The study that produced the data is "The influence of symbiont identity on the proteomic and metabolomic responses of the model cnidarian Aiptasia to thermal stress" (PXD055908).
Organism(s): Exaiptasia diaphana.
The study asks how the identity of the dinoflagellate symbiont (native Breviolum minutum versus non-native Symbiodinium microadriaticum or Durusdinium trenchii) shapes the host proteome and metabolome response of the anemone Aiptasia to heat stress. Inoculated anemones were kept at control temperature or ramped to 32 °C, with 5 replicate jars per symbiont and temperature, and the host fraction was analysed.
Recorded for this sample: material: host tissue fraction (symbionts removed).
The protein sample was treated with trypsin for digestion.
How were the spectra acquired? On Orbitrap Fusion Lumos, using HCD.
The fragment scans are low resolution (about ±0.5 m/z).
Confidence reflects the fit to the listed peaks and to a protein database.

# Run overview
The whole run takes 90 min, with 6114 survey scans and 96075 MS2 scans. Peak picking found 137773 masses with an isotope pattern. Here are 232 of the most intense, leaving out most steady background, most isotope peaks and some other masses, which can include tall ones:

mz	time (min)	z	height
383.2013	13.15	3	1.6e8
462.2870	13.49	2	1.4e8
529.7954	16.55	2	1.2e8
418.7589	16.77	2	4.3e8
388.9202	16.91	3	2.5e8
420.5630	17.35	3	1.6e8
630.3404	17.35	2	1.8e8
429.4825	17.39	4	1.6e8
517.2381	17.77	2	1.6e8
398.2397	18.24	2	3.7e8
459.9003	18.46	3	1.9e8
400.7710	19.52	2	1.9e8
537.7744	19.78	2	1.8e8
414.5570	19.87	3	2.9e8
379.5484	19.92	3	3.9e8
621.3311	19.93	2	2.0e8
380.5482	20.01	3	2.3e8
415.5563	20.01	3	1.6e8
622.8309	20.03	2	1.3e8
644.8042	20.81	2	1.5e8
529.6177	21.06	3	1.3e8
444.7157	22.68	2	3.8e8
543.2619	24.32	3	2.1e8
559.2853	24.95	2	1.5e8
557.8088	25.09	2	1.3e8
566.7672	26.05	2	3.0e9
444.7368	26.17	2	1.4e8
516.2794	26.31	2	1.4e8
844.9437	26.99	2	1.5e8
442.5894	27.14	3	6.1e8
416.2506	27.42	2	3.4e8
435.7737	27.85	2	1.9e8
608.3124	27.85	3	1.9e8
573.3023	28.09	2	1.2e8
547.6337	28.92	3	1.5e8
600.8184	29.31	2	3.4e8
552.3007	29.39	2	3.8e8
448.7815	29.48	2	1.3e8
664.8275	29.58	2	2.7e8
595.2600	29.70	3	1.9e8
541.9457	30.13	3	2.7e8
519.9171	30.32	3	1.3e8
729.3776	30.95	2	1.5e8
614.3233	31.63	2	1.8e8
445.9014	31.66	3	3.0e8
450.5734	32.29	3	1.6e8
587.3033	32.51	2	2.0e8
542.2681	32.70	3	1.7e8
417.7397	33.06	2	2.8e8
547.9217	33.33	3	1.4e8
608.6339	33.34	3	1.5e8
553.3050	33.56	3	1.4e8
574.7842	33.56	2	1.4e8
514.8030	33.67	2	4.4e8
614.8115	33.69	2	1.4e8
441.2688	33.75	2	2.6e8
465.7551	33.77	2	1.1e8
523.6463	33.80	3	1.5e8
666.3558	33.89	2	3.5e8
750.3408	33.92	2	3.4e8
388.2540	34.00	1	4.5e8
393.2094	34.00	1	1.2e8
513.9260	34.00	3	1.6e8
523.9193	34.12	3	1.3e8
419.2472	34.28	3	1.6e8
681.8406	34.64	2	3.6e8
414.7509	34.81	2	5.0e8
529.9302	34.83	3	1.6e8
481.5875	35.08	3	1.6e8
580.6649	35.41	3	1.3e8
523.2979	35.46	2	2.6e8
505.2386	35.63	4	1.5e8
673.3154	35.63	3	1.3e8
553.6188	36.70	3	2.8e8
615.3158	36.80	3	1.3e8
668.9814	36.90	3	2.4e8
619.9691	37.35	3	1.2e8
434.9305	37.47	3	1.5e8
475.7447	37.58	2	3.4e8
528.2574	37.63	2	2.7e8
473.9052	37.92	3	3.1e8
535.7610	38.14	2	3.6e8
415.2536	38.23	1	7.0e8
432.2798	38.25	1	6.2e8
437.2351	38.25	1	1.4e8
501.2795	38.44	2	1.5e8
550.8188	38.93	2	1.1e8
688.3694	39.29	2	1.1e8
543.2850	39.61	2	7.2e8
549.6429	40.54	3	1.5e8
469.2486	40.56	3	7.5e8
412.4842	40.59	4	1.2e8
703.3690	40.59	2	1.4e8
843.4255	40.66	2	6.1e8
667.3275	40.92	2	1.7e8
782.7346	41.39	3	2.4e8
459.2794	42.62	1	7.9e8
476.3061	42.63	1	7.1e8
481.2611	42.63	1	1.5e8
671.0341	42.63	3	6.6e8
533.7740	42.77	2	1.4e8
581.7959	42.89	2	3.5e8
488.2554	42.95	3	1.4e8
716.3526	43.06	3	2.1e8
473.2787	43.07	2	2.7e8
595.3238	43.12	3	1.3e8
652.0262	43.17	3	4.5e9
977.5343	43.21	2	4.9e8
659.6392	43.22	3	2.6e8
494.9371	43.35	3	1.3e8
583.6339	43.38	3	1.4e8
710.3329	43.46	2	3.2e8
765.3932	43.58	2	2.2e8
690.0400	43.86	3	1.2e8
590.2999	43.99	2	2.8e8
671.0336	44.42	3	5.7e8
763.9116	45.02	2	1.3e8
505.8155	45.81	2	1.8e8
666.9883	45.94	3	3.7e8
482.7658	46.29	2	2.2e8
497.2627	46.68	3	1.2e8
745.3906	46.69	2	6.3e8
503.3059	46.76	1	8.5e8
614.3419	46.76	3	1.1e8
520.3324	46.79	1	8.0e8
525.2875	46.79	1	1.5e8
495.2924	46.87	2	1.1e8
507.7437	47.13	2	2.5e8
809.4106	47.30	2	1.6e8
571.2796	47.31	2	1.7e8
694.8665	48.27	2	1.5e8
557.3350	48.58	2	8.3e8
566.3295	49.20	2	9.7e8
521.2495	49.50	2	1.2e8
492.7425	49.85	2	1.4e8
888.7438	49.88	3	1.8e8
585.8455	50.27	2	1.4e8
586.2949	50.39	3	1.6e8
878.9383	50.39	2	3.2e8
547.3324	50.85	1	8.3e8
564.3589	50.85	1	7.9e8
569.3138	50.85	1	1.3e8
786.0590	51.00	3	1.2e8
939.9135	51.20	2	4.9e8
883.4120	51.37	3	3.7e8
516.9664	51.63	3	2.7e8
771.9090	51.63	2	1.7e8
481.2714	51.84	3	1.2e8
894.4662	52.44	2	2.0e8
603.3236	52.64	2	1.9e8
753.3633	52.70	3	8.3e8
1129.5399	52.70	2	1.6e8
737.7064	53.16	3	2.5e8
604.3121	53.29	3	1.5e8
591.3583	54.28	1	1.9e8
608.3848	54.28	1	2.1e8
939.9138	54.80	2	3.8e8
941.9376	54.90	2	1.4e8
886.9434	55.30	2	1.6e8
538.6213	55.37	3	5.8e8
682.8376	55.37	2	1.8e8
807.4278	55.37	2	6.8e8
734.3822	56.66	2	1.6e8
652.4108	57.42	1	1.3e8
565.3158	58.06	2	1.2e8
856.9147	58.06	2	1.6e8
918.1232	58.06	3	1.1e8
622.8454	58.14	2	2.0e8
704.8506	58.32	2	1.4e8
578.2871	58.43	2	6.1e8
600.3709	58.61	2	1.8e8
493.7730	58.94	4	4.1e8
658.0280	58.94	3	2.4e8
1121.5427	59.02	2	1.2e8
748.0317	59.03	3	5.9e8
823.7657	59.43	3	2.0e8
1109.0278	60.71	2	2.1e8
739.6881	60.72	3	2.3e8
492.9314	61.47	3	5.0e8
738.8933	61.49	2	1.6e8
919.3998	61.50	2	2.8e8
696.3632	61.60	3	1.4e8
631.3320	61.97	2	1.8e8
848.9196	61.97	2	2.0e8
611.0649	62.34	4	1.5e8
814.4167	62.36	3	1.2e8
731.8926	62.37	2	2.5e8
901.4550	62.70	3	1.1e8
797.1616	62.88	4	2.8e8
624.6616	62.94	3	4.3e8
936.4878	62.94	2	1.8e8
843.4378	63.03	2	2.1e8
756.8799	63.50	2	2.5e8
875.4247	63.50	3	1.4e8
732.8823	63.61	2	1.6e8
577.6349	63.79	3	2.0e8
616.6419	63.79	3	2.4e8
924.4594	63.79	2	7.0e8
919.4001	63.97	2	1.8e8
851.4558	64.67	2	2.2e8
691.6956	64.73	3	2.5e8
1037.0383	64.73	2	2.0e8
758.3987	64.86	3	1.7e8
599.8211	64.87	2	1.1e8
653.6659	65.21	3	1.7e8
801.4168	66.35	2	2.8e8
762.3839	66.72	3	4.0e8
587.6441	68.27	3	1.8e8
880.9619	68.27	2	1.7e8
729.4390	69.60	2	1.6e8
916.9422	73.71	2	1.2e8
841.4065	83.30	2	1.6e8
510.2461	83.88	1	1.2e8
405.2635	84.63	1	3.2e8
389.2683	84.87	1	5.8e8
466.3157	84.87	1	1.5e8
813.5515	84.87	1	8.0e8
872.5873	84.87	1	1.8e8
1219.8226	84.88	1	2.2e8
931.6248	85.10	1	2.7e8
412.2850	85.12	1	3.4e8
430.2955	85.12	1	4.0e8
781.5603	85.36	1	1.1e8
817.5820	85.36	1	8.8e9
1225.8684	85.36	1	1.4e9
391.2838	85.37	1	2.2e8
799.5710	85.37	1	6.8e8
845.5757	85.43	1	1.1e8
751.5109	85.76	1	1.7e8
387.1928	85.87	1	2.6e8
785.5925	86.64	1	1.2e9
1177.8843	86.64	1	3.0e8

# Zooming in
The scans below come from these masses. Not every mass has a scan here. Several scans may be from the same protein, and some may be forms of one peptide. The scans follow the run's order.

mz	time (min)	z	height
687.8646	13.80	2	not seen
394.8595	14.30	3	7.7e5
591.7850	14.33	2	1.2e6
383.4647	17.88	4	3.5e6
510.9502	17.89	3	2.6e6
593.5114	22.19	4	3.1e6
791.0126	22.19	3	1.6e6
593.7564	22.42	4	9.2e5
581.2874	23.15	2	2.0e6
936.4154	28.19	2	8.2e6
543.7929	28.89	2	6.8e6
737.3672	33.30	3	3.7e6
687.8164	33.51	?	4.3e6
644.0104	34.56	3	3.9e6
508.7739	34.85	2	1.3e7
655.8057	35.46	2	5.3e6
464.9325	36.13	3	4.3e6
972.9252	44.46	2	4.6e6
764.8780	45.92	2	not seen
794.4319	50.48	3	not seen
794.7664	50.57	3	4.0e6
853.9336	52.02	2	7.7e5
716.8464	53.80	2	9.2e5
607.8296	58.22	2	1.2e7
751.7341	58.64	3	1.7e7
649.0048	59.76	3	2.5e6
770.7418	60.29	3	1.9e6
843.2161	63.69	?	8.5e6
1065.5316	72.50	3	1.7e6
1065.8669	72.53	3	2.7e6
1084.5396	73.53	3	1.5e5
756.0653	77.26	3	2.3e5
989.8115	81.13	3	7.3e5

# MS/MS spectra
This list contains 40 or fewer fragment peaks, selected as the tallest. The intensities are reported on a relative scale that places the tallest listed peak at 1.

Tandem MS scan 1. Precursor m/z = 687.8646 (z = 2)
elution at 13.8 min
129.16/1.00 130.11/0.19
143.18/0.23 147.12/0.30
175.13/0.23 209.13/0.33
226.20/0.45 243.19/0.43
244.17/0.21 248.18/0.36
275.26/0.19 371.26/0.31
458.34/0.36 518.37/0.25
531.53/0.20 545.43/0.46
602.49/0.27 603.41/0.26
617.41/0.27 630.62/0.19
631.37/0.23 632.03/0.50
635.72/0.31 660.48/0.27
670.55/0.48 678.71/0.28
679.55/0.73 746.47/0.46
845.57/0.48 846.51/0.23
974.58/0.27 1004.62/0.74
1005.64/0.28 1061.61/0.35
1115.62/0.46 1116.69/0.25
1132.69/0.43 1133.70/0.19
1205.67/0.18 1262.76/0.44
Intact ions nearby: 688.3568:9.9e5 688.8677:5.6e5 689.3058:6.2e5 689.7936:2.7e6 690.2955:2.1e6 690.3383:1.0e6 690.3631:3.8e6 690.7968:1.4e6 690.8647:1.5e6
Putative peptide: NKQGTSVDSPITK [99%]
Protein: Neuroglian-like (A0A913YNL4)
Ions assigned: 129.16 y1-H2O | 1004.62 y10 | 1115.62 y11-NH3 | 545.43 y5 | 226.20 b2-NH3 | 1132.69 y11 | 243.19 b2 | 458.34 y4 | 248.18 y2 | 371.26 b3 | 147.12 y1 | 678.71 precursor-H2O++ | 1005.64 y10 isotope | 660.48 y6 | 1116.69 y11-NH3 isotope | 846.51 y8 | 1133.70 y11 isotope

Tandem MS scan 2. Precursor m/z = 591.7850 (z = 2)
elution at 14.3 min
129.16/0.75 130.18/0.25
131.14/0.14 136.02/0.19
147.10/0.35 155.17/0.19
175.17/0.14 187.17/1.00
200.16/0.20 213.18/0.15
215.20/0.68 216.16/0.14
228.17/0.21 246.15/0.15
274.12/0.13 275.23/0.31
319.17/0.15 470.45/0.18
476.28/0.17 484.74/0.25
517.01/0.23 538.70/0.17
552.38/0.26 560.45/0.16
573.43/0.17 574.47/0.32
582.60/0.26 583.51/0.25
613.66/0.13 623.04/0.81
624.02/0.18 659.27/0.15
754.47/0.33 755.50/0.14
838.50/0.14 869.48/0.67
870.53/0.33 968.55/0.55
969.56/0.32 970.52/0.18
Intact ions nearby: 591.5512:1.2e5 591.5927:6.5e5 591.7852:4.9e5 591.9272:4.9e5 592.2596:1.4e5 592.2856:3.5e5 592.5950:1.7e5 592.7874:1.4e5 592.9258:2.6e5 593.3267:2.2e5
Putative peptide: DVVDSDGGKYK [99%]
Protein: Neuroglian-like (A0A913YNL4)
Ions assigned: 187.17 a2 | 129.16 y1-H2O | 215.20 b2 | 869.48 y8 | 968.55 y9 | 147.10 y1 | 754.47 y7 | 870.53 y8 isotope | 969.56 y9 isotope | 552.38 y5 | 484.74 y9++ | 136.02 imm. Y | 755.50 y7 isotope

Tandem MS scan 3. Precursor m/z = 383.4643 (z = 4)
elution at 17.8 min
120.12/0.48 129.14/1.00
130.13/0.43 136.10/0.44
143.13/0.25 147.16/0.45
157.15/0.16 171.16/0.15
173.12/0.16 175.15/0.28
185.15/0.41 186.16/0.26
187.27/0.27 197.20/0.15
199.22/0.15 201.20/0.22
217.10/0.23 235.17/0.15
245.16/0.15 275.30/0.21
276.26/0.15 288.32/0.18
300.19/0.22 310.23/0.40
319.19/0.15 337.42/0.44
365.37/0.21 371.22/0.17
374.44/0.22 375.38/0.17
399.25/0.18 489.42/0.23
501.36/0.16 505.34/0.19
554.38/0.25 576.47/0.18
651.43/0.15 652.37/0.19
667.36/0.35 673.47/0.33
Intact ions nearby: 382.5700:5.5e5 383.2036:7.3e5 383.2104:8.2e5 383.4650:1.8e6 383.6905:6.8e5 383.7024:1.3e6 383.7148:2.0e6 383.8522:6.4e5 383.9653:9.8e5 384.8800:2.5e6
Putative peptide: TGKLTLDEPSDVKK [99%]
Protein: Neuroglian-like (A0A913YNL4)
Ions assigned: 129.14 y1-H2O | 147.16 y1 | 337.42 y6++ | 673.47 y6 | 489.42 y4 | 374.44 y3 | 365.37 b7++ | 275.30 y2 | 576.47 y5 | 501.36 b5

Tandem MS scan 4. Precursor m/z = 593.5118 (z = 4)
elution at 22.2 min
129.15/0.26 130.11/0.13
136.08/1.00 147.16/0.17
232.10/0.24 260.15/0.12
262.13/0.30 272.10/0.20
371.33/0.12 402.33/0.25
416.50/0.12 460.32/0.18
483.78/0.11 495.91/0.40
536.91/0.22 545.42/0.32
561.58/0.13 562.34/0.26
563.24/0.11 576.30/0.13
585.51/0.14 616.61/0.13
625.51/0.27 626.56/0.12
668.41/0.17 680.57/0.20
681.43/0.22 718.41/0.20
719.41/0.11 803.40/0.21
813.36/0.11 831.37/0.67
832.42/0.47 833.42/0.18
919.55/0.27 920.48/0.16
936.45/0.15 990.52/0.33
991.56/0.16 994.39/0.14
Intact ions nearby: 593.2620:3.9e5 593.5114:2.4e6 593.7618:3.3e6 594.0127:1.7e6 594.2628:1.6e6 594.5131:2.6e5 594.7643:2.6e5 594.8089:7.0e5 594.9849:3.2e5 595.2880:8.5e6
Putative peptide: TQHEDGYYQC[+57.0215]VASNGVGKDDK [99%]
Protein: Neuroglian-like (A0A913YNL4)
Ions assigned: 136.08 imm. Y | 831.37 b7 | 832.42 y8 | 495.91 y10++ | 990.52 y10 | 545.42 y11++ | 262.13 y2 | 625.51 y12++ | 919.55 y9 | 562.34 y5 | 129.15 y1-H2O | 803.40 a7 | 718.41 y7 | 460.32 y9++ or y13+++ | 833.42 y8 isotope | 147.16 y1 | 668.41 b6 | 991.56 y10 isotope | 920.48 y9 isotope | 994.39 b8 | 563.24 y5 isotope | 719.41 y7 isotope | 813.36 b7-H2O

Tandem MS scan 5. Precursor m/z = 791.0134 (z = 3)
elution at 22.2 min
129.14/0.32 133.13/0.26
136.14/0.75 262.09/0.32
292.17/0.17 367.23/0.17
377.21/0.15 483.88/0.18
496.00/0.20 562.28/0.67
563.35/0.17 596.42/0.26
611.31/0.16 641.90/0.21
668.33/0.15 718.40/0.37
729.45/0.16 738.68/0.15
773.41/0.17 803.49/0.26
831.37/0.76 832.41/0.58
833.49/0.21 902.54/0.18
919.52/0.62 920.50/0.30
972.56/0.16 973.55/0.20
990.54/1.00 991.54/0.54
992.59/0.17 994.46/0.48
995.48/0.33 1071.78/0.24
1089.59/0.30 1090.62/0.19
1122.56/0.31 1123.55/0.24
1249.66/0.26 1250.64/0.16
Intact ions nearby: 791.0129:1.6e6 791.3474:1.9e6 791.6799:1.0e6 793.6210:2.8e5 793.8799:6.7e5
Same neutral mass as scan 4, at another charge and at about the same time. Recurring here: scan 4's b8, y2, y5, y7, y8, y9, y10 and y10++.
Putative peptide: TQHEDGYYQC[+57.0215]VASNGVGKDDK [99%]
Protein: Neuroglian-like (A0A913YNL4)
Ions assigned: 990.54 y10 | 831.37 b7 | 136.14 imm. Y | 562.28 y5 | 919.52 y9 | 832.41 y8 | 991.54 y10 isotope | 994.46 b8 | 718.40 y7 | 995.48 b8 isotope | 129.14 y1-H2O | 262.09 y2 | 1122.56 b9 | 1089.59 y11 | 920.50 y9 isotope | 1249.66 y12 | 1071.78 y19++ | 1123.55 b9 isotope | 641.90 b10++ | 833.49 y8 isotope | 496.00 y10++ | 1090.62 y11 isotope | 902.54 y9-NH3 | 563.35 y5 isotope | 367.23 b3 | 1250.64 y12 isotope | 611.31 b5 | 377.21 y3 | 668.33 b6

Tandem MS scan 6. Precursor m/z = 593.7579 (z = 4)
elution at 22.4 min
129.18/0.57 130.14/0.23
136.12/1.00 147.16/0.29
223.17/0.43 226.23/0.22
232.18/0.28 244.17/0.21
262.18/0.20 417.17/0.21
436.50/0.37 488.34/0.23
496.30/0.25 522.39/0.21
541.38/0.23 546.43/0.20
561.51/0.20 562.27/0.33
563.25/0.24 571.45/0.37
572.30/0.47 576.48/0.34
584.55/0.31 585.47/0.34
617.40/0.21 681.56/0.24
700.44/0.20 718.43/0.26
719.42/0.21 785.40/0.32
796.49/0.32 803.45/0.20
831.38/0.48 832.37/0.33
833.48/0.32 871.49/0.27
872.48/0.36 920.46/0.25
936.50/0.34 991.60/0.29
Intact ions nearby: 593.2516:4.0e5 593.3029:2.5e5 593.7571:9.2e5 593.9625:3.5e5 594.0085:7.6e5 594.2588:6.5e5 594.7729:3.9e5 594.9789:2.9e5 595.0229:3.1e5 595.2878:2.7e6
Against scan 5, this peptide measures about 0.98 Da heavier. Shared peaks include scan 5's b7, y2, y5 and y7.
Putative peptide: TQHEDGYYQC[+57.0215]VASN[+0.9840]GVGKDDK [90%]
Protein: Neuroglian-like (A0A913YNL4)
Ions assigned: 136.12 imm. Y | 129.18 y1-H2O | 831.38 b7 | 832.37 b7 isotope | 562.27 y5 | 833.48 y8 | 991.60 y10 | 147.16 y1 | 718.43 y7 | 496.30 b4 or y10++ | 920.46 y9 | 417.17 y8++ | 244.17 y2-H2O | 262.18 y2 | 700.44 y7-H2O

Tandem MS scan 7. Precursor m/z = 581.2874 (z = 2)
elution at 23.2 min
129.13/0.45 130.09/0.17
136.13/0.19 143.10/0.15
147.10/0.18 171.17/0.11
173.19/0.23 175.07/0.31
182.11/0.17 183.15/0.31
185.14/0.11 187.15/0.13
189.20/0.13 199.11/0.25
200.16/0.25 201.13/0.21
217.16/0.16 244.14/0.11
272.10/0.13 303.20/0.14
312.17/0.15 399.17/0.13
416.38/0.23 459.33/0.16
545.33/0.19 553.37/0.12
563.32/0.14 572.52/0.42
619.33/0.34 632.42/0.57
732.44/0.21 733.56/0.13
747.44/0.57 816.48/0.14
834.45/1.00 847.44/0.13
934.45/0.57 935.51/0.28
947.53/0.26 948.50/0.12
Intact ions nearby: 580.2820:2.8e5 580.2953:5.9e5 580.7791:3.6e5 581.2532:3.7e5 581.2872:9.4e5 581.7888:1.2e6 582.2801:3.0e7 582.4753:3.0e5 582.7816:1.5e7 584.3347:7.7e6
Putative peptide: QVSDIC[+57.0215]NVAR [99%]
Protein: NADP-dependent oxidoreductase domain-containing protein (A0A913YD12)
Ions assigned: 934.45 y8 | 572.52 precursor-H2O++ | 619.33 y5 | 175.07 y1 | 935.51 y8 isotope | 200.16 a2 | 732.44 y6 | 459.33 y4 | 847.44 y7 | 733.56 y6 isotope

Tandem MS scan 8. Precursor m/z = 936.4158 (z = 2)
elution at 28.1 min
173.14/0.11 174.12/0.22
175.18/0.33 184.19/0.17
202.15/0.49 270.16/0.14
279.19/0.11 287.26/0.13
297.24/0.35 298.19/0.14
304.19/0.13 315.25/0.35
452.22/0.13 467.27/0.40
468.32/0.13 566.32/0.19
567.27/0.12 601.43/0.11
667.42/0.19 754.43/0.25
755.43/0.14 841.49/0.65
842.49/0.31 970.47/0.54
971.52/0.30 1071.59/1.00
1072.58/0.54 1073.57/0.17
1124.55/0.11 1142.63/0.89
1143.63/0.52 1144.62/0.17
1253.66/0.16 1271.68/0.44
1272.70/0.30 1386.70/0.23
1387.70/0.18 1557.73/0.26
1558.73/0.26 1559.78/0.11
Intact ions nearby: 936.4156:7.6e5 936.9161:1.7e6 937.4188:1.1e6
Putative peptide: NSIGNDEATESSTVYER [99%]
Protein: Neuroglian-like (A0A913YNL4)
Ions assigned: 1071.59 y9 | 1142.63 y10 | 841.49 y7 | 970.47 y8 | 1072.58 y9 isotope | 1143.63 y10 isotope | 202.15 b2 | 1271.68 y11 | 467.27 y3 | 297.24 b3-H2O | 315.25 b3 | 175.18 y1 | 842.49 y7 isotope | 971.52 y8 isotope | 1272.70 y11 isotope | 1558.73 y14 isotope | 1557.73 y14 | 754.43 y6 | 1386.70 y12 | 174.12 a2 | 667.42 y5 | 566.32 y4 | 184.19 b2-H2O | 1253.66 y11-H2O | 755.43 y6 isotope | 287.26 a3 | 304.19 y2 | 601.43 b6 | 1124.55 y10-H2O

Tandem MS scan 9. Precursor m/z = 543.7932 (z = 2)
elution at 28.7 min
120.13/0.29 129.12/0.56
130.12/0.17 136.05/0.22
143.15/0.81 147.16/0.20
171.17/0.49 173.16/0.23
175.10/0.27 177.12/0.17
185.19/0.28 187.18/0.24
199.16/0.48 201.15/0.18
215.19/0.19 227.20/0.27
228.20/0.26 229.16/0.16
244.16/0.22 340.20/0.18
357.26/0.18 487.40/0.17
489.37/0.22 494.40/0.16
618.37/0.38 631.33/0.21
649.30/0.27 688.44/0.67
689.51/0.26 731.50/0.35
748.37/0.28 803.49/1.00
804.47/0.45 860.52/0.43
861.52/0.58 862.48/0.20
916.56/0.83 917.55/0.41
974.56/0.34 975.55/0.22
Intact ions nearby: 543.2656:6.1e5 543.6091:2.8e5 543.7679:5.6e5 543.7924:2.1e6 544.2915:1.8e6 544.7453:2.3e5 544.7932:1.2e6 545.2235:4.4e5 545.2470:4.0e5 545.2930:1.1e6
Putative peptide: AVIDGEEVVR [90%]
Protein: NADP-dependent oxidoreductase domain-containing protein (A0A913YD12)
Ions assigned: 803.49 y7 | 916.56 y8 | 143.15 a2 | 688.44 y6 | 171.17 b2 | 804.47 y7 isotope | 917.55 y8 isotope | 175.10 y1 | 689.51 y6 isotope | 631.33 y5

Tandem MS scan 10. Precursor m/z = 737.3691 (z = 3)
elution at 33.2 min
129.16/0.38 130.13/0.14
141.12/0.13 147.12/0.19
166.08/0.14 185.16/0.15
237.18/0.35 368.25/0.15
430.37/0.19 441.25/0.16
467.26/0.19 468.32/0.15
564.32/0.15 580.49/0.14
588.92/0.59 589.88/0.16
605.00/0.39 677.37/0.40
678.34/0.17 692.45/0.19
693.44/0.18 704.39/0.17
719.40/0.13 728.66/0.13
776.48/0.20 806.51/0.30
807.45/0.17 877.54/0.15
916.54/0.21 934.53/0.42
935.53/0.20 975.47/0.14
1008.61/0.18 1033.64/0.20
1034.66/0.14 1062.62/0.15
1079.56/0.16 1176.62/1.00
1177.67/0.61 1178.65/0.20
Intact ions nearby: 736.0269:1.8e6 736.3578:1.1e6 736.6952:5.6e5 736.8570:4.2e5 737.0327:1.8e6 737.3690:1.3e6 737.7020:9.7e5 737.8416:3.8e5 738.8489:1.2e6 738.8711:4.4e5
Putative peptide: unassigned

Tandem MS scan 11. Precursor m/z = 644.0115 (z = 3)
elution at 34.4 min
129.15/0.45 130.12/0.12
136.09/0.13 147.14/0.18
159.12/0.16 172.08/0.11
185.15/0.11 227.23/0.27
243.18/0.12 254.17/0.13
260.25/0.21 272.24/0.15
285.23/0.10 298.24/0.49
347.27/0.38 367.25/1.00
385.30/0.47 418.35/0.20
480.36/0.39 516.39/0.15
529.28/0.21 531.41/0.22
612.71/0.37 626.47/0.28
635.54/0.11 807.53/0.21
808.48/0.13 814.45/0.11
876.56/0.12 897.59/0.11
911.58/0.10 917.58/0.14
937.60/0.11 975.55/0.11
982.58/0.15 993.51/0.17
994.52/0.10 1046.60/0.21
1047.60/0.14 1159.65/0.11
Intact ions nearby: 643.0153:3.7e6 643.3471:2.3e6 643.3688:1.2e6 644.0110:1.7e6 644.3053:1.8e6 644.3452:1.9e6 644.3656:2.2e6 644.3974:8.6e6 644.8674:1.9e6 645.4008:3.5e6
Putative peptide: KKPNEQVLWYDGVTPR [90%]
Protein: Neuroglian-like (A0A913YNL4)
Ions assigned: 129.15 b2++ | 626.47 y6-H2O | 807.53 y7 | 529.28 y5 | 993.51 y8 | 159.12 imm. W | 272.24 y2 | 254.17 y2-H2O | 808.48 y7 isotope | 136.09 imm. Y | 975.55 y8-H2O | 937.60 b8 | 994.52 y8 isotope

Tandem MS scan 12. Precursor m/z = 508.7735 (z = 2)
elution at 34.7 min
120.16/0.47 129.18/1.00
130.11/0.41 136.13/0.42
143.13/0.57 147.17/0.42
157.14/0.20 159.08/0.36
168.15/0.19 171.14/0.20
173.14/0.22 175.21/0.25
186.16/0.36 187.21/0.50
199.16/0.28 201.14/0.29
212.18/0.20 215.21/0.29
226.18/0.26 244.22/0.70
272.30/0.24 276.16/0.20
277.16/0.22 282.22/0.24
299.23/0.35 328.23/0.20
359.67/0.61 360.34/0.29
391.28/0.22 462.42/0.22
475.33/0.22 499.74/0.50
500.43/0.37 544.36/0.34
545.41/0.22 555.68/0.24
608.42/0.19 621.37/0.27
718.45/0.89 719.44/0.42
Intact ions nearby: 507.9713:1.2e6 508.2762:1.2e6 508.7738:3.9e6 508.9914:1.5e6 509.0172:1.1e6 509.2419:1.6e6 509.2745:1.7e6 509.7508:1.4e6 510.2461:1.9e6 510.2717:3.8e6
Putative peptide: QGLPTEFPK [99%]
Protein: Neuroglian-like (A0A913YNL4)
Ions assigned: 129.18 y1-H2O | 718.45 y6 | 244.22 y2 | 359.67 y6++ | 499.74 precursor-H2O++ | 120.16 imm. F | 147.17 y1 | 719.44 y6 isotope | 186.16 b2 | 299.23 b3 | 621.37 y5 | 226.18 y2-H2O | 282.22 b3-NH3 | 391.28 y3 | 608.42 b6-H2O | 168.15 b2-H2O

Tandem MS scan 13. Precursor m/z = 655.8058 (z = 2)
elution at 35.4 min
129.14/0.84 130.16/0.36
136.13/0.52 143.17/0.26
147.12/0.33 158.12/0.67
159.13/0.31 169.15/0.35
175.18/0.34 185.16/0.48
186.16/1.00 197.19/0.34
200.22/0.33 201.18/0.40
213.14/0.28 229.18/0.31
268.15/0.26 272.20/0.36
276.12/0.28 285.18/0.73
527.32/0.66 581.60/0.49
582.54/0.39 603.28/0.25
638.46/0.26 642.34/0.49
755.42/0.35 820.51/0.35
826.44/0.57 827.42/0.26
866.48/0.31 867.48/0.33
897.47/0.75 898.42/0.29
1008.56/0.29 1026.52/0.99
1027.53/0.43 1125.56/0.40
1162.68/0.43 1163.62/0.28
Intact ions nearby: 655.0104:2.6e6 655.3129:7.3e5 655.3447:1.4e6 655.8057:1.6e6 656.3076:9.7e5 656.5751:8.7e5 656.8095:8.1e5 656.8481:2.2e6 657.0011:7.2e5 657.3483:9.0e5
Putative peptide: NAVEAAIDC[+57.0215]GYK [99%]
Protein: NADP-dependent oxidoreductase domain-containing protein (A0A913YD12)
Ions assigned: 186.16 b2 | 1026.52 y9 | 129.14 y1-H2O | 897.47 y8 | 285.18 b3 | 158.12 a2 | 527.32 y4 | 826.44 y7 | 136.13 imm. Y | 642.34 y5 | 1027.53 y9 isotope | 1125.56 y10 | 169.15 b2-NH3 | 755.42 y6 | 147.12 y1 | 898.42 y8 isotope | 1008.56 y9-H2O | 268.15 b3-NH3 | 827.42 y7 isotope

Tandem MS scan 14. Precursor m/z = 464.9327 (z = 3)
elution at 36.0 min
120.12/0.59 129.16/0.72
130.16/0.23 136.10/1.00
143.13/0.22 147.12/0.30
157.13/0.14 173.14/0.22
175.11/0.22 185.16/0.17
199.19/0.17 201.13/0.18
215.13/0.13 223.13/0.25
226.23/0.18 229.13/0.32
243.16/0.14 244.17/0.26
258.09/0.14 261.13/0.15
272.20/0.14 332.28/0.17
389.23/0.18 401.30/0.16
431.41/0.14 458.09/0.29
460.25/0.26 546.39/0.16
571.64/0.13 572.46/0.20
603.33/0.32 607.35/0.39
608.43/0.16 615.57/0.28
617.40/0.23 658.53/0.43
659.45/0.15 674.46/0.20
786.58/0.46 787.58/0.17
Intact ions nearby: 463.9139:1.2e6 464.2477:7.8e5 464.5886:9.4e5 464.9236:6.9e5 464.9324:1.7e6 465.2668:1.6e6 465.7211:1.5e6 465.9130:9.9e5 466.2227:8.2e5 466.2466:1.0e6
Putative peptide: YSLDKQGSLIIR [99%]
Protein: Neuroglian-like (A0A913YNL4)
Ions assigned: 136.10 imm. Y | 786.58 y7 | 658.53 y6 | 607.35 b5 | 458.09 y8++ | 615.57 y11++ | 223.13 a2 | 175.11 y1 | 787.58 y7 isotope | 608.43 b5 isotope | 401.30 y3 | 659.45 y6 isotope | 157.13 y1-H2O | 431.41 b8-H2O++

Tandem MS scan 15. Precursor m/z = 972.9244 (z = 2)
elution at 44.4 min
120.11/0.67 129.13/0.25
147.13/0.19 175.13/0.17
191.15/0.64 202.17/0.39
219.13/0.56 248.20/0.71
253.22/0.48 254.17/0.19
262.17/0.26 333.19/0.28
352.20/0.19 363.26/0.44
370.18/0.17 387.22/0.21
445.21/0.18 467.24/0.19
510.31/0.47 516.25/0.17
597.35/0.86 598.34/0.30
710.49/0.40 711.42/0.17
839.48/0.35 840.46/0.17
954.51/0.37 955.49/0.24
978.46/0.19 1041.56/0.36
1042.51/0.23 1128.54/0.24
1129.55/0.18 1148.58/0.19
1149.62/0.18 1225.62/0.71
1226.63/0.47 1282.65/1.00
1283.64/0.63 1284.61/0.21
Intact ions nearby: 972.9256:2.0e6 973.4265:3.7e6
Putative peptide: AFNSGGEGPSSDELSFDTK [99%]
Protein: Neuroglian-like (A0A913YNL4)
Ions assigned: 1282.65 y12 | 597.35 y5 | 1225.62 y11 | 248.20 y2 | 120.11 imm. F | 191.15 a2 | 1283.64 y12 isotope | 219.13 b2 | 1226.63 y11 isotope | 510.31 y4 | 363.26 y3 | 710.49 y6 | 954.51 y8 | 1041.56 y9 | 839.48 y7 | 598.34 y5 isotope | 333.19 b3 | 129.13 y1-H2O | 1128.54 y10 | 955.49 y8 isotope | 1042.51 y9 isotope | 147.13 y1 | 1129.55 y10 isotope | 711.42 y6 isotope | 516.25 b6-H2O | 840.46 y7 isotope

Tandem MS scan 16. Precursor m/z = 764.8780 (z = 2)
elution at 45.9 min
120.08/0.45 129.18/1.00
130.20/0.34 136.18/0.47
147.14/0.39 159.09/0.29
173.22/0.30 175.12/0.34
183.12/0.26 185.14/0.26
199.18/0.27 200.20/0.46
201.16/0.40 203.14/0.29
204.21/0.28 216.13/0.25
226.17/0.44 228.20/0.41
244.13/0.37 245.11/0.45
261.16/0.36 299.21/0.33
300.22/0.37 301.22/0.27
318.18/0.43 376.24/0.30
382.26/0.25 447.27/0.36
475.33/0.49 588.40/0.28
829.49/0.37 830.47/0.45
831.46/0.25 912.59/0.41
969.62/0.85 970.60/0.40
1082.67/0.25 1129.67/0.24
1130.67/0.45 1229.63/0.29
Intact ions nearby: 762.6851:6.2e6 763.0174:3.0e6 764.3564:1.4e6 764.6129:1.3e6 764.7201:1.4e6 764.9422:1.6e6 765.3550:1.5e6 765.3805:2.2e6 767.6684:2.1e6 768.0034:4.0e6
Putative peptide: SDDELGPNIIVDNK [99%]
Protein: Neuroglian-like (A0A913YNL4)
Ions assigned: 129.18 y1-H2O | 969.62 y9 | 475.33 y4 | 318.18 b3 | 912.59 y8 | 970.60 y9 isotope | 147.14 y1 | 300.22 b3-H2O | 261.16 y2 | 447.27 b4 | 175.12 a2 | 376.24 y3 | 203.14 b2 | 588.40 y5 | 185.14 b2-H2O | 1082.67 y10

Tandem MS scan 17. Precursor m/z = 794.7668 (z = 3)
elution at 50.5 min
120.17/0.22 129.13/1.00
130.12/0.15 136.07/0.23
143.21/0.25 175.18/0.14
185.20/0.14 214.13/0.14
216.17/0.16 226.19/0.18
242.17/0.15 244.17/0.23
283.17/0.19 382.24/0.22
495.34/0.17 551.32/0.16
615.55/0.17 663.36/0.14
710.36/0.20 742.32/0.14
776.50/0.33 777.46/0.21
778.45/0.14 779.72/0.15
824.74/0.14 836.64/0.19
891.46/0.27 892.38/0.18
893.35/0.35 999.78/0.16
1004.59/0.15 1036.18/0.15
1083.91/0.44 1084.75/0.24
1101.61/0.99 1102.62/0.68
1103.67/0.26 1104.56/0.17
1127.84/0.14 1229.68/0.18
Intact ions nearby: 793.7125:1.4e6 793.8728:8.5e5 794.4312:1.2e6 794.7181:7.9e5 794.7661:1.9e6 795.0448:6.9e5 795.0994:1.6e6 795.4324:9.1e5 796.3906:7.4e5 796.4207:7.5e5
Putative peptide: KSPANVIITLDKPLDLQC[+57.0215]EAR via the M+1 peak [99%]
Protein: Neuroglian-like (A0A913YNL4)
Ions assigned: 1101.61 y9 | 1102.62 y9 isotope | 1083.91 y19++ | 893.35 y15++ | 776.50 y6 | 891.46 y7 | 777.46 y6 isotope | 710.36 b7 | 836.64 y14++ | 892.38 y7 isotope | 1229.68 y10 | 615.55 y10++ | 551.32 y9++ | 999.78 y17++ | 216.17 b2 | 663.36 y5 | 175.18 y1

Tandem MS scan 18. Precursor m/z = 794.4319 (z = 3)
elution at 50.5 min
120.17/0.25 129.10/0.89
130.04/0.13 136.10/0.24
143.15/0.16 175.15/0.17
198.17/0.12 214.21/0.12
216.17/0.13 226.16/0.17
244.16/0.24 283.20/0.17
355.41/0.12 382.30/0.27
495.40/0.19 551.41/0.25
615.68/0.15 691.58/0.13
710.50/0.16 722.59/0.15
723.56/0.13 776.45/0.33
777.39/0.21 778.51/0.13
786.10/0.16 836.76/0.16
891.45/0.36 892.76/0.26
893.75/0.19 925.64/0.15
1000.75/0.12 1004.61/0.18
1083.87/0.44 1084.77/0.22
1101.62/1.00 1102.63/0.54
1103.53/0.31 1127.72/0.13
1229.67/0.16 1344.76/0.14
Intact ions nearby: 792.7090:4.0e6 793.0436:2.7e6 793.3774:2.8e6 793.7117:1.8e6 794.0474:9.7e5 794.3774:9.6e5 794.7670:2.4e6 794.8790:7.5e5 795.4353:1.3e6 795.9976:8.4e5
Putative peptide: KSPANVIITLDKPLDLQC[+57.0215]EAR [99%]
Protein: Neuroglian-like (A0A913YNL4)
Ions assigned: 1101.62 y9 | 1102.63 y9 isotope | 1083.87 y19++ | 891.45 y7 | 776.45 y6 | 551.41 y9++ | 777.39 y6 isotope | 1004.61 y8 | 175.15 y1 | 1229.67 y10 | 710.50 b7 | 836.76 y14++ | 615.68 y10++ | 1344.76 y11 | 216.17 b2 | 198.17 b2-H2O

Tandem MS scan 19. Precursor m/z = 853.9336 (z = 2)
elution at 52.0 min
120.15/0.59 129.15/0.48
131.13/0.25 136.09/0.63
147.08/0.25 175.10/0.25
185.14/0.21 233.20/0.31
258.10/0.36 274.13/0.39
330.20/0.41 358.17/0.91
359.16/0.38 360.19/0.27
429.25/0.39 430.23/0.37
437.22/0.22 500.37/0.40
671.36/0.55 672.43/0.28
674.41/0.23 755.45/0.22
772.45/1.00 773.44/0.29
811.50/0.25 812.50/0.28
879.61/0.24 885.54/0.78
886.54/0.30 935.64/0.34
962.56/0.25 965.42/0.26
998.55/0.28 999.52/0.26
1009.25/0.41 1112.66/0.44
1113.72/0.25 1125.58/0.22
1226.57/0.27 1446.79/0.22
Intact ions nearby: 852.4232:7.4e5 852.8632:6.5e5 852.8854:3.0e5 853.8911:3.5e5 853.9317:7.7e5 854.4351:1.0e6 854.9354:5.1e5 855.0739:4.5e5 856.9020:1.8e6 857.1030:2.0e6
Putative peptide: FLGGGYNLITGNPNNR [99%]
Protein: MACPF domain-containing protein (A0A913YUD5)
Ions assigned: 772.45 y7 | 885.54 y8 | 136.09 imm. Y | 671.36 y6 | 1112.66 y10 | 500.37 y4 | 935.64 b9 | 233.20 a2 | 886.54 y8 isotope | 773.44 y7 isotope | 672.43 y6 isotope | 998.55 y9 | 1113.72 y10 isotope | 175.10 y1 | 1446.79 y14 | 755.45 y7-NH3

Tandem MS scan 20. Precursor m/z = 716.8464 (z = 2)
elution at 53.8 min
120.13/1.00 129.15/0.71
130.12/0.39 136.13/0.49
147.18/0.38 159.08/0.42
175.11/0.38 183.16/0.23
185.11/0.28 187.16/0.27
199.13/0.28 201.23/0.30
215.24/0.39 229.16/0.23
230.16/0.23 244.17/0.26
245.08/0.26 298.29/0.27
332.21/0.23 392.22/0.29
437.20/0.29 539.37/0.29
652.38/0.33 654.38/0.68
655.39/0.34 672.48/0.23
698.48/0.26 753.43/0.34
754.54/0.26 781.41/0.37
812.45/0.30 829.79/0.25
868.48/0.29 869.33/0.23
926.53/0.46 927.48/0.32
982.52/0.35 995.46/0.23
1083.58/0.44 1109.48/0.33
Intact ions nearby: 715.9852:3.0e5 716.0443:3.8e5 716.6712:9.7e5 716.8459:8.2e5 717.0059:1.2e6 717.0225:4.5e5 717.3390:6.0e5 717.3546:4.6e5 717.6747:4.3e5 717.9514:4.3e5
Putative peptide: TTFTNDVGFAGFR [98%]
Protein: Uncharacterized protein (A0A913Y4H9)
Ions assigned: 120.13 imm. F | 654.38 y6 | 1083.58 y10 | 175.11 y1 or a2 | 982.52 y9 | 753.43 y7 | 655.39 y6 isotope | 868.48 y8 | 185.11 b2-H2O | 332.21 b3-H2O

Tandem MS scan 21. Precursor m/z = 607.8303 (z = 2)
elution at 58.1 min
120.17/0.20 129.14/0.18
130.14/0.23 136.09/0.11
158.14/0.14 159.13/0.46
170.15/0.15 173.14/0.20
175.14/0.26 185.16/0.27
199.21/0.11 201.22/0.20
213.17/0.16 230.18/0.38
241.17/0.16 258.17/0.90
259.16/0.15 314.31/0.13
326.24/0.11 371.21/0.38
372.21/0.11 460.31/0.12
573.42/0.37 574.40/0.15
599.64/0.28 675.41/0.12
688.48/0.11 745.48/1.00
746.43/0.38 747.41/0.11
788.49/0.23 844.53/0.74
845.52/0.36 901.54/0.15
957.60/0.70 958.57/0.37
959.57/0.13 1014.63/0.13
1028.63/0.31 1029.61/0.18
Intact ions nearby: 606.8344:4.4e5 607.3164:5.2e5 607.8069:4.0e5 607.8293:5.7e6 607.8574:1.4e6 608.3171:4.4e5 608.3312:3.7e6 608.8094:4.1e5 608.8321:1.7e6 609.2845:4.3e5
Putative peptide: WALVGDLAVDR [99%]
Protein: Neuroglian-like (A0A913YNL4)
Ions assigned: 745.48 y7 | 258.17 b2 | 844.53 y8 | 957.60 y9 | 230.18 a2 | 746.43 y7 isotope | 371.21 b3 | 573.42 y5 | 958.57 y9 isotope | 845.52 y8 isotope | 1028.63 y10 | 175.14 y1 | 1029.61 y10 isotope | 241.17 b2-NH3 | 574.40 y5 isotope | 158.14 y1-NH3 | 460.31 y4 | 688.48 y6

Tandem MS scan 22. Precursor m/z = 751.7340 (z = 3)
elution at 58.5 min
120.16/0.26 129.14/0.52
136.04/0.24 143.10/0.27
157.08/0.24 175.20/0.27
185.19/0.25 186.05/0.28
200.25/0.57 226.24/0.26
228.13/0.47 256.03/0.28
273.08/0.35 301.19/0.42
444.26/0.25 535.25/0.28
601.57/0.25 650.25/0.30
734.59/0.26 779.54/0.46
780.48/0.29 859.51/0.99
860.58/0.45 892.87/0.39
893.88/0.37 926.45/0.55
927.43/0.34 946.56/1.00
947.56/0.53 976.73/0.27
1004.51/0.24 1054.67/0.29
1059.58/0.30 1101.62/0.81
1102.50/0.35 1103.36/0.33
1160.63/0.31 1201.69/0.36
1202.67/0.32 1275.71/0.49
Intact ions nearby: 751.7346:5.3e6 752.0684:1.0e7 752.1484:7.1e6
Against scan 18, the neutral mass is about 128.09 Da lighter. Recurring here: scan 18's y1, y8 and y9.
Putative peptide: SPANVIITLDKPLDLQC[+57.0215]EAR [90%]
Protein: Neuroglian-like (A0A913YNL4)
Ions assigned: 1101.62 y9 | 228.13 a3 or y2-H2O | 892.87 y15++ | 1102.50 y9 isotope | 535.25 y4 | 256.03 b3 | 175.20 y1 | 185.19 b2 | 157.08 a2 or y1-H2O | 1004.51 y8

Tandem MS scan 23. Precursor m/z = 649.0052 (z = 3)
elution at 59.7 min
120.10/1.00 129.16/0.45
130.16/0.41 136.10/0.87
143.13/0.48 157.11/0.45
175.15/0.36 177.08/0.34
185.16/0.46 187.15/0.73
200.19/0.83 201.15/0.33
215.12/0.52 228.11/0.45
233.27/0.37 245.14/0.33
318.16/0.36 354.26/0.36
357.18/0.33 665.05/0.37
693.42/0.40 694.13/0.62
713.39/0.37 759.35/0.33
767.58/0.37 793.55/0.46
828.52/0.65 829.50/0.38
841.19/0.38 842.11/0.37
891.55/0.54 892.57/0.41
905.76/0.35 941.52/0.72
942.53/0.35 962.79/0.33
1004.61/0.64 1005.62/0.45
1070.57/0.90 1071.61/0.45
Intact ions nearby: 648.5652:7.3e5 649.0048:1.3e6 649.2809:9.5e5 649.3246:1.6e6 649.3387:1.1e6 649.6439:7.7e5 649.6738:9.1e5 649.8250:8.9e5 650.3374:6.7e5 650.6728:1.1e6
Against scan 16, the neutral mass is about 416.25 Da heavier. The peaks in common include that scan's b3. Moved by the same mass: scan 16's y4 to 891.55 (y7 here), y5 to 1004.61 (y8 here).
Putative peptide: SDDELGPNIIVDNKFLR [99%]
Protein: Neuroglian-like (A0A913YNL4)
Ions assigned: 120.10 imm. F | 941.52 b9 | 828.52 b8 | 1004.61 y8 | 891.55 y7 | 1005.62 y8 isotope | 157.11 y1-H2O | 693.42 y12++ | 665.05 y11++ | 318.16 b3 | 175.15 y1 or a2 | 942.53 b9 isotope

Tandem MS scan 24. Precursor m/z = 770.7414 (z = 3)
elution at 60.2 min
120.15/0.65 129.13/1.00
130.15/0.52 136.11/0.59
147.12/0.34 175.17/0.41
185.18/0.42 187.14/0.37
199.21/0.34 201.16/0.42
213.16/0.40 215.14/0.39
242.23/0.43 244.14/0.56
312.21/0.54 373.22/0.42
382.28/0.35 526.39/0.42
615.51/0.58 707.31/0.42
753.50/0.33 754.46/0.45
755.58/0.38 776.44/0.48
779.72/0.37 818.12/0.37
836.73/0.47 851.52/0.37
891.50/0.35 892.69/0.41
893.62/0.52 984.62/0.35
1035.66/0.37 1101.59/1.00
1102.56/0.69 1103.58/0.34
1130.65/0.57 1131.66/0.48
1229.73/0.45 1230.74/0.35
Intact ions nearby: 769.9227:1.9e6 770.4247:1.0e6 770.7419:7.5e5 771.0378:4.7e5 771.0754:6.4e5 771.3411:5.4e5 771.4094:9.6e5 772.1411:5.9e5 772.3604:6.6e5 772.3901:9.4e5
Putative peptide: [+57.0215]-SPANVIITLDKPLDLQC[+57.0215]EAR [35%]
Protein: Neuroglian-like (A0A913YNL4), if the peptide is right
Ions assigned: 1101.59 y9 | 1102.56 y9 isotope | 615.51 y10++ | 776.44 y6 | 836.73 y14++ | 1229.73 y10 | 242.23 b2 | 526.39 b5 | 175.17 y1 | 1230.74 y10 isotope | 891.50 y7

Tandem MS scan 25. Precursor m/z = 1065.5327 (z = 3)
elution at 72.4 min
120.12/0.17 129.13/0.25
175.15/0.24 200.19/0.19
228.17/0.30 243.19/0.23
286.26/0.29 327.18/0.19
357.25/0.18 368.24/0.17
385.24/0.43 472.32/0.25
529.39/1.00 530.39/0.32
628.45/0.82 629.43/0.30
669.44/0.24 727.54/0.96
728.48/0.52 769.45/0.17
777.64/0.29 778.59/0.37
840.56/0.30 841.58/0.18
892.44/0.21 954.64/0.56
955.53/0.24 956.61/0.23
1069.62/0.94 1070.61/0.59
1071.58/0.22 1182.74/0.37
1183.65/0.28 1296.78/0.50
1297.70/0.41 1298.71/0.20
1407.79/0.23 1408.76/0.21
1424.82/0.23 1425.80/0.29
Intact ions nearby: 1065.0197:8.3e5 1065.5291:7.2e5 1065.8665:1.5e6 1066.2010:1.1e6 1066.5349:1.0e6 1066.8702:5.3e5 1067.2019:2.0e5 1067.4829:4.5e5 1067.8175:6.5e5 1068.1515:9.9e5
Putative peptide: VKVTYADDFEDSDSVVQNLDNIVVGSPLR [99%]
Protein: Neuroglian-like (A0A913YNL4)
Ions assigned: 529.39 y5 | 727.54 y7 | 1069.62 y10 | 628.45 y6 | 1070.61 y10 isotope | 954.64 y9 | 728.48 y7 isotope | 1296.78 y12 | 385.24 y3 | 1297.70 y12 isotope | 1182.74 y11 | 530.39 y5 isotope | 629.43 y6 isotope | 840.56 y8 | 228.17 b2 | 1425.80 y26-H2O++ | 1183.65 y11 isotope | 472.32 y4 | 175.15 y1 | 955.53 y9 isotope | 1424.82 y13 | 1407.79 y13-NH3 | 1408.76 y13-NH3 isotope | 892.44 b8 | 327.18 b3 | 200.19 a2 | 841.58 y8 isotope | 120.12 imm. F | 368.24 y3-NH3

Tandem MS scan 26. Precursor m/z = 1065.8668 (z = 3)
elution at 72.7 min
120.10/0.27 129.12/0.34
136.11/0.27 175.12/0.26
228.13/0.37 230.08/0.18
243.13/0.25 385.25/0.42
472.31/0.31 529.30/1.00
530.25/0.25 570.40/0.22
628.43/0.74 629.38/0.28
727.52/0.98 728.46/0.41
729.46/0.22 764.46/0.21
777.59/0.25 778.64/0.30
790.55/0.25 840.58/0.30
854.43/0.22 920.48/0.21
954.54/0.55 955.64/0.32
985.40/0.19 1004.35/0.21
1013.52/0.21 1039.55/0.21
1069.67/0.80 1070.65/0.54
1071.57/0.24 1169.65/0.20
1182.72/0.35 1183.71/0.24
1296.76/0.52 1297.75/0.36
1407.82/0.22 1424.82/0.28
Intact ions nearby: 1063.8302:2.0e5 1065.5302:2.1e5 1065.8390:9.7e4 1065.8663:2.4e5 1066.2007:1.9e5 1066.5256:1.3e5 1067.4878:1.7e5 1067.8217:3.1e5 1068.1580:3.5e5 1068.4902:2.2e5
Putative peptide: VKVTYADDFEDSDSVVQNLDNIVVGSPLR via the M+1 peak [99%]
Protein: Neuroglian-like (A0A913YNL4)
Ions assigned: 529.30 y5 | 727.52 y7 | 1069.67 y10 | 628.43 y6 | 954.54 y9 | 1070.65 y10 isotope | 1296.76 y12 | 385.25 y3 | 728.46 y7 isotope | 228.13 b2 | 1297.75 y12 isotope | 1182.72 y11 | 955.64 y9 isotope | 472.31 y4 | 840.58 y8 | 629.38 y6 isotope | 1424.82 y13 | 120.10 imm. F | 136.11 imm. Y | 175.12 y1 | 530.25 y5 isotope | 777.59 b7 | 1183.71 y11 isotope | 1407.82 y13-NH3 | 1039.55 b9

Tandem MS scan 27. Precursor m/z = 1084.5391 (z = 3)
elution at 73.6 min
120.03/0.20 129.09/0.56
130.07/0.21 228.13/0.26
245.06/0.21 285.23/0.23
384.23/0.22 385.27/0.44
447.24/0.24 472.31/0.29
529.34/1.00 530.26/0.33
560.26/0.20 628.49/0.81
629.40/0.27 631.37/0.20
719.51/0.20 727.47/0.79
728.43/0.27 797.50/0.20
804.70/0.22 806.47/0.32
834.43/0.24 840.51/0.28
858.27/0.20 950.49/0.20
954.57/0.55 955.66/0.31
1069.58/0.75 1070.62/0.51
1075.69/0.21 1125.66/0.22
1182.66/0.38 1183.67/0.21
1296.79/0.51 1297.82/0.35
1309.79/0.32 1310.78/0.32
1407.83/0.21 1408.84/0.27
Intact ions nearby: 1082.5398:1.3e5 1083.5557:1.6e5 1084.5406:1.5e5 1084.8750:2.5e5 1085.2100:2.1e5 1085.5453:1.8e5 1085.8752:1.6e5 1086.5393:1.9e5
Against scan 25, the neutral mass is about 57.02 Da heavier. Shared peaks include that scan's y5, y6, y7, y8, y9, y10, y11 and y12. Moved by the same mass: scan 25's b2 to 285.23, b3 to 384.23.
Putative peptide: [+57.0215]-VKVTYADDFEDSDSVVQNLDNIVVGSPLR [65%]
Protein: Neuroglian-like (A0A913YNL4), if the peptide is right
Ions assigned: 529.34 y5 | 628.49 y6 | 727.47 y7 | 1069.58 y10 | 129.09 a1 | 954.57 y9 | 1070.62 y10 isotope | 1296.79 y12 | 385.27 y3 | 1182.66 y11 | 1297.82 y12 isotope | 530.26 y5 isotope | 806.47 b14-H2O++ or a7 | 955.66 y9 isotope | 472.31 y4 | 840.51 y8 | 629.40 y6 isotope | 728.43 y7 isotope | 834.43 b7 | 285.23 b2 | 384.23 b3 | 1407.83 y13-NH3 | 1183.67 y11 isotope | 631.37 b5-NH3 | 719.51 b6 | 120.03 imm. F

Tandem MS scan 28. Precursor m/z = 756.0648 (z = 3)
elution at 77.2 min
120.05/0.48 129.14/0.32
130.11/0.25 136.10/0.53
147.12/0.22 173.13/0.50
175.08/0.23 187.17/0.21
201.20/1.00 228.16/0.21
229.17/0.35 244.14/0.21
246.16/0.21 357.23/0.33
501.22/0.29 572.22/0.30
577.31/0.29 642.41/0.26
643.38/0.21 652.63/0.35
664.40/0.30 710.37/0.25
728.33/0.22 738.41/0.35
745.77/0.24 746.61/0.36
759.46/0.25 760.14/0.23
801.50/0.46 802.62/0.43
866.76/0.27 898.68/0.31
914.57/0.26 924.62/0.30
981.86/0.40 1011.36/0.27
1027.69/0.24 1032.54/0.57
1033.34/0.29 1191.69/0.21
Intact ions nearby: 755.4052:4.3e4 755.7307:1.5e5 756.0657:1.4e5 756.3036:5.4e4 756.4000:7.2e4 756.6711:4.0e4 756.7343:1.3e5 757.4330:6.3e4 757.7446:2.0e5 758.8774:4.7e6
Putative peptide: DLQLDYVDLYLIHSPVSFK via the M+1 peak [99%]
Protein: a variant or close relative of NADP-dependent oxidoreductase domain-containing protein (A0A913YD12)
Ions assigned: 201.20 a2 | 136.10 imm. Y | 120.05 imm. F | 801.50 y7 | 652.63 y11++ | 229.17 b2 | 357.23 b3 | 129.14 y1-H2O | 898.68 y15++ | 664.40 y6 | 577.31 y5 | 914.57 y8 | 710.37 y12++ | 759.46 y13++ | 1027.69 y9 | 147.12 y1

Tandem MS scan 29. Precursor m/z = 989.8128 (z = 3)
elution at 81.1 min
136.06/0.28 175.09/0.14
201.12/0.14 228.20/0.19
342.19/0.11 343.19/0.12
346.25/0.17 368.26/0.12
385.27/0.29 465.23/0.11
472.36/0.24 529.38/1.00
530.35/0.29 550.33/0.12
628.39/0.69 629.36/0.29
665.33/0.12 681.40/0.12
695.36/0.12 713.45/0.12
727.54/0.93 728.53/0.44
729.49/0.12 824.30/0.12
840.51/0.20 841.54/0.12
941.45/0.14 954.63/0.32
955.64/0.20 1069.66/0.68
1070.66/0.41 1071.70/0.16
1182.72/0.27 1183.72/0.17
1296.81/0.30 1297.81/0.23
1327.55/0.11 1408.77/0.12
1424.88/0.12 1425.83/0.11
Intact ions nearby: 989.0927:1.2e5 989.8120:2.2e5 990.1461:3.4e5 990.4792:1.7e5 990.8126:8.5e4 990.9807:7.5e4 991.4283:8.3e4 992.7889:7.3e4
Against scan 25, this peptide measures about 227.16 Da lighter. The peaks in common include scan 25's y6, y7, y8, y9, y10, y11, y12 and y13. Moved by the same mass: scan 25's b8 to 665.33 (b6 here).
Putative peptide: VTYADDFEDSDSVVQNLDNIVVGSPLR [99%]
Protein: Neuroglian-like (A0A913YNL4)
Ions assigned: 529.38 y5 | 727.54 y7 | 628.39 y6 | 1069.66 y10 | 728.53 y7 isotope | 1070.66 y10 isotope | 954.63 y9 | 1296.81 y12 | 385.27 y3 | 530.35 y5 isotope | 629.36 y6 isotope | 136.06 imm. Y | 1182.72 y11 | 472.36 y4 | 1297.81 y12 isotope | 840.51 y8 | 955.64 y9 isotope | 346.25 b3-H2O | 1183.72 y11 isotope | 175.09 y1 | 941.45 b8 | 201.12 b2 | 665.33 b6 | 1424.88 y13 | 550.33 b5 | 841.54 y8 isotope | 368.26 y3-NH3 | 1425.83 y13 isotope | 1327.55 b12-H2O

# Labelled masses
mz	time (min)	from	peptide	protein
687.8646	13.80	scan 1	NKQGTSVDSPITK	Neuroglian-like (A0A913YNL4)
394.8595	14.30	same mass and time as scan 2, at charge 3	DVVDSDGGKYK	Neuroglian-like (A0A913YNL4)
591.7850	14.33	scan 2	DVVDSDGGKYK	Neuroglian-like (A0A913YNL4)
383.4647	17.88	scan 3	TGKLTLDEPSDVKK	Neuroglian-like (A0A913YNL4)
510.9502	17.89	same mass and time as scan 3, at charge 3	TGKLTLDEPSDVKK	Neuroglian-like (A0A913YNL4)
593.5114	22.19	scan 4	TQHEDGYYQC[+57.0215]VASNGVGKDDK	Neuroglian-like (A0A913YNL4)
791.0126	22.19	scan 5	TQHEDGYYQC[+57.0215]VASNGVGKDDK	Neuroglian-like (A0A913YNL4)
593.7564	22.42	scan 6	TQHEDGYYQC[+57.0215]VASN[+0.9840]GVGKDDK	Neuroglian-like (A0A913YNL4)
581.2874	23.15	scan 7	QVSDIC[+57.0215]NVAR	NADP-dependent oxidoreductase domain-containing protein (A0A913YD12)
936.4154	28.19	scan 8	NSIGNDEATESSTVYER	Neuroglian-like (A0A913YNL4)
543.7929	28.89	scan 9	AVIDGEEVVR	NADP-dependent oxidoreductase domain-containing protein (A0A913YD12)
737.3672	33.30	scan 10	unknown	-
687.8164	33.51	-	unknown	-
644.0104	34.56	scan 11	KKPNEQVLWYDGVTPR	Neuroglian-like (A0A913YNL4)
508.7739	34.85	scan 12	QGLPTEFPK	Neuroglian-like (A0A913YNL4)
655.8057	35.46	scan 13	NAVEAAIDC[+57.0215]GYK	NADP-dependent oxidoreductase domain-containing protein (A0A913YD12)
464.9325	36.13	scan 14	YSLDKQGSLIIR	Neuroglian-like (A0A913YNL4)
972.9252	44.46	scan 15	AFNSGGEGPSSDELSFDTK	Neuroglian-like (A0A913YNL4)
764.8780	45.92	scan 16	SDDELGPNIIVDNK	Neuroglian-like (A0A913YNL4)
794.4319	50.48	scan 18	KSPANVIITLDKPLDLQC[+57.0215]EAR	Neuroglian-like (A0A913YNL4)
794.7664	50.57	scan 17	KSPANVIITLDKPLDLQC[+57.0215]EAR via the M+1 peak	Neuroglian-like (A0A913YNL4)
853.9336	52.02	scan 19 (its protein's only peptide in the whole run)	FLGGGYNLITGNPNNR	MACPF domain-containing protein (A0A913YUD5) (rests on one peptide)
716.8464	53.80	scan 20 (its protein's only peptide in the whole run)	TTFTNDVGFAGFR	Uncharacterized protein (A0A913Y4H9) (rests on one peptide)
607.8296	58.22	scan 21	WALVGDLAVDR	Neuroglian-like (A0A913YNL4)
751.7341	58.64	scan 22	SPANVIITLDKPLDLQC[+57.0215]EAR	Neuroglian-like (A0A913YNL4)
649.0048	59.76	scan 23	SDDELGPNIIVDNKFLR	Neuroglian-like (A0A913YNL4)
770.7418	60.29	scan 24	[+57.0215]-SPANVIITLDKPLDLQC[+57.0215]EAR (only a guess)	Neuroglian-like (A0A913YNL4), if the peptide is right
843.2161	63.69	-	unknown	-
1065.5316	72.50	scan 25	VKVTYADDFEDSDSVVQNLDNIVVGSPLR	Neuroglian-like (A0A913YNL4)
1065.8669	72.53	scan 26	VKVTYADDFEDSDSVVQNLDNIVVGSPLR via the M+1 peak	Neuroglian-like (A0A913YNL4)
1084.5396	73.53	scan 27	[+57.0215]-VKVTYADDFEDSDSVVQNLDNIVVGSPLR (uncertain)	Neuroglian-like (A0A913YNL4), if the peptide is right
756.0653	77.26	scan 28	DLQLDYVDLYLIHSPVSFK via the M+1 peak	a variant or close relative of NADP-dependent oxidoreductase domain-containing protein (A0A913YD12)
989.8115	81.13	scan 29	VTYADDFEDSDSVVQNLDNIVVGSPLR	Neuroglian-like (A0A913YNL4)

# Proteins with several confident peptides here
- Scans 1, 2, 3, 4, 5, 6, 8, 11, 12, 14, 15, 16, 17, 18, 21, 22, 23, 25, 26 and 29: 16 peptides of Neuroglian-like (A0A913YNL4). These scans cover residues 31-44, 82-97, 120-148, 310-330, 385-401, 482-504, 509-525, 531-551, 723-731, 924-942, 1107-1117 and 1127-1139 of its 1282 residues. Scans 24 and 27 may belong here too.
- Scans 7, 9, 13 and 28: 4 peptides of NADP-dependent oxidoreductase domain-containing protein (A0A913YD12) or of its close relatives.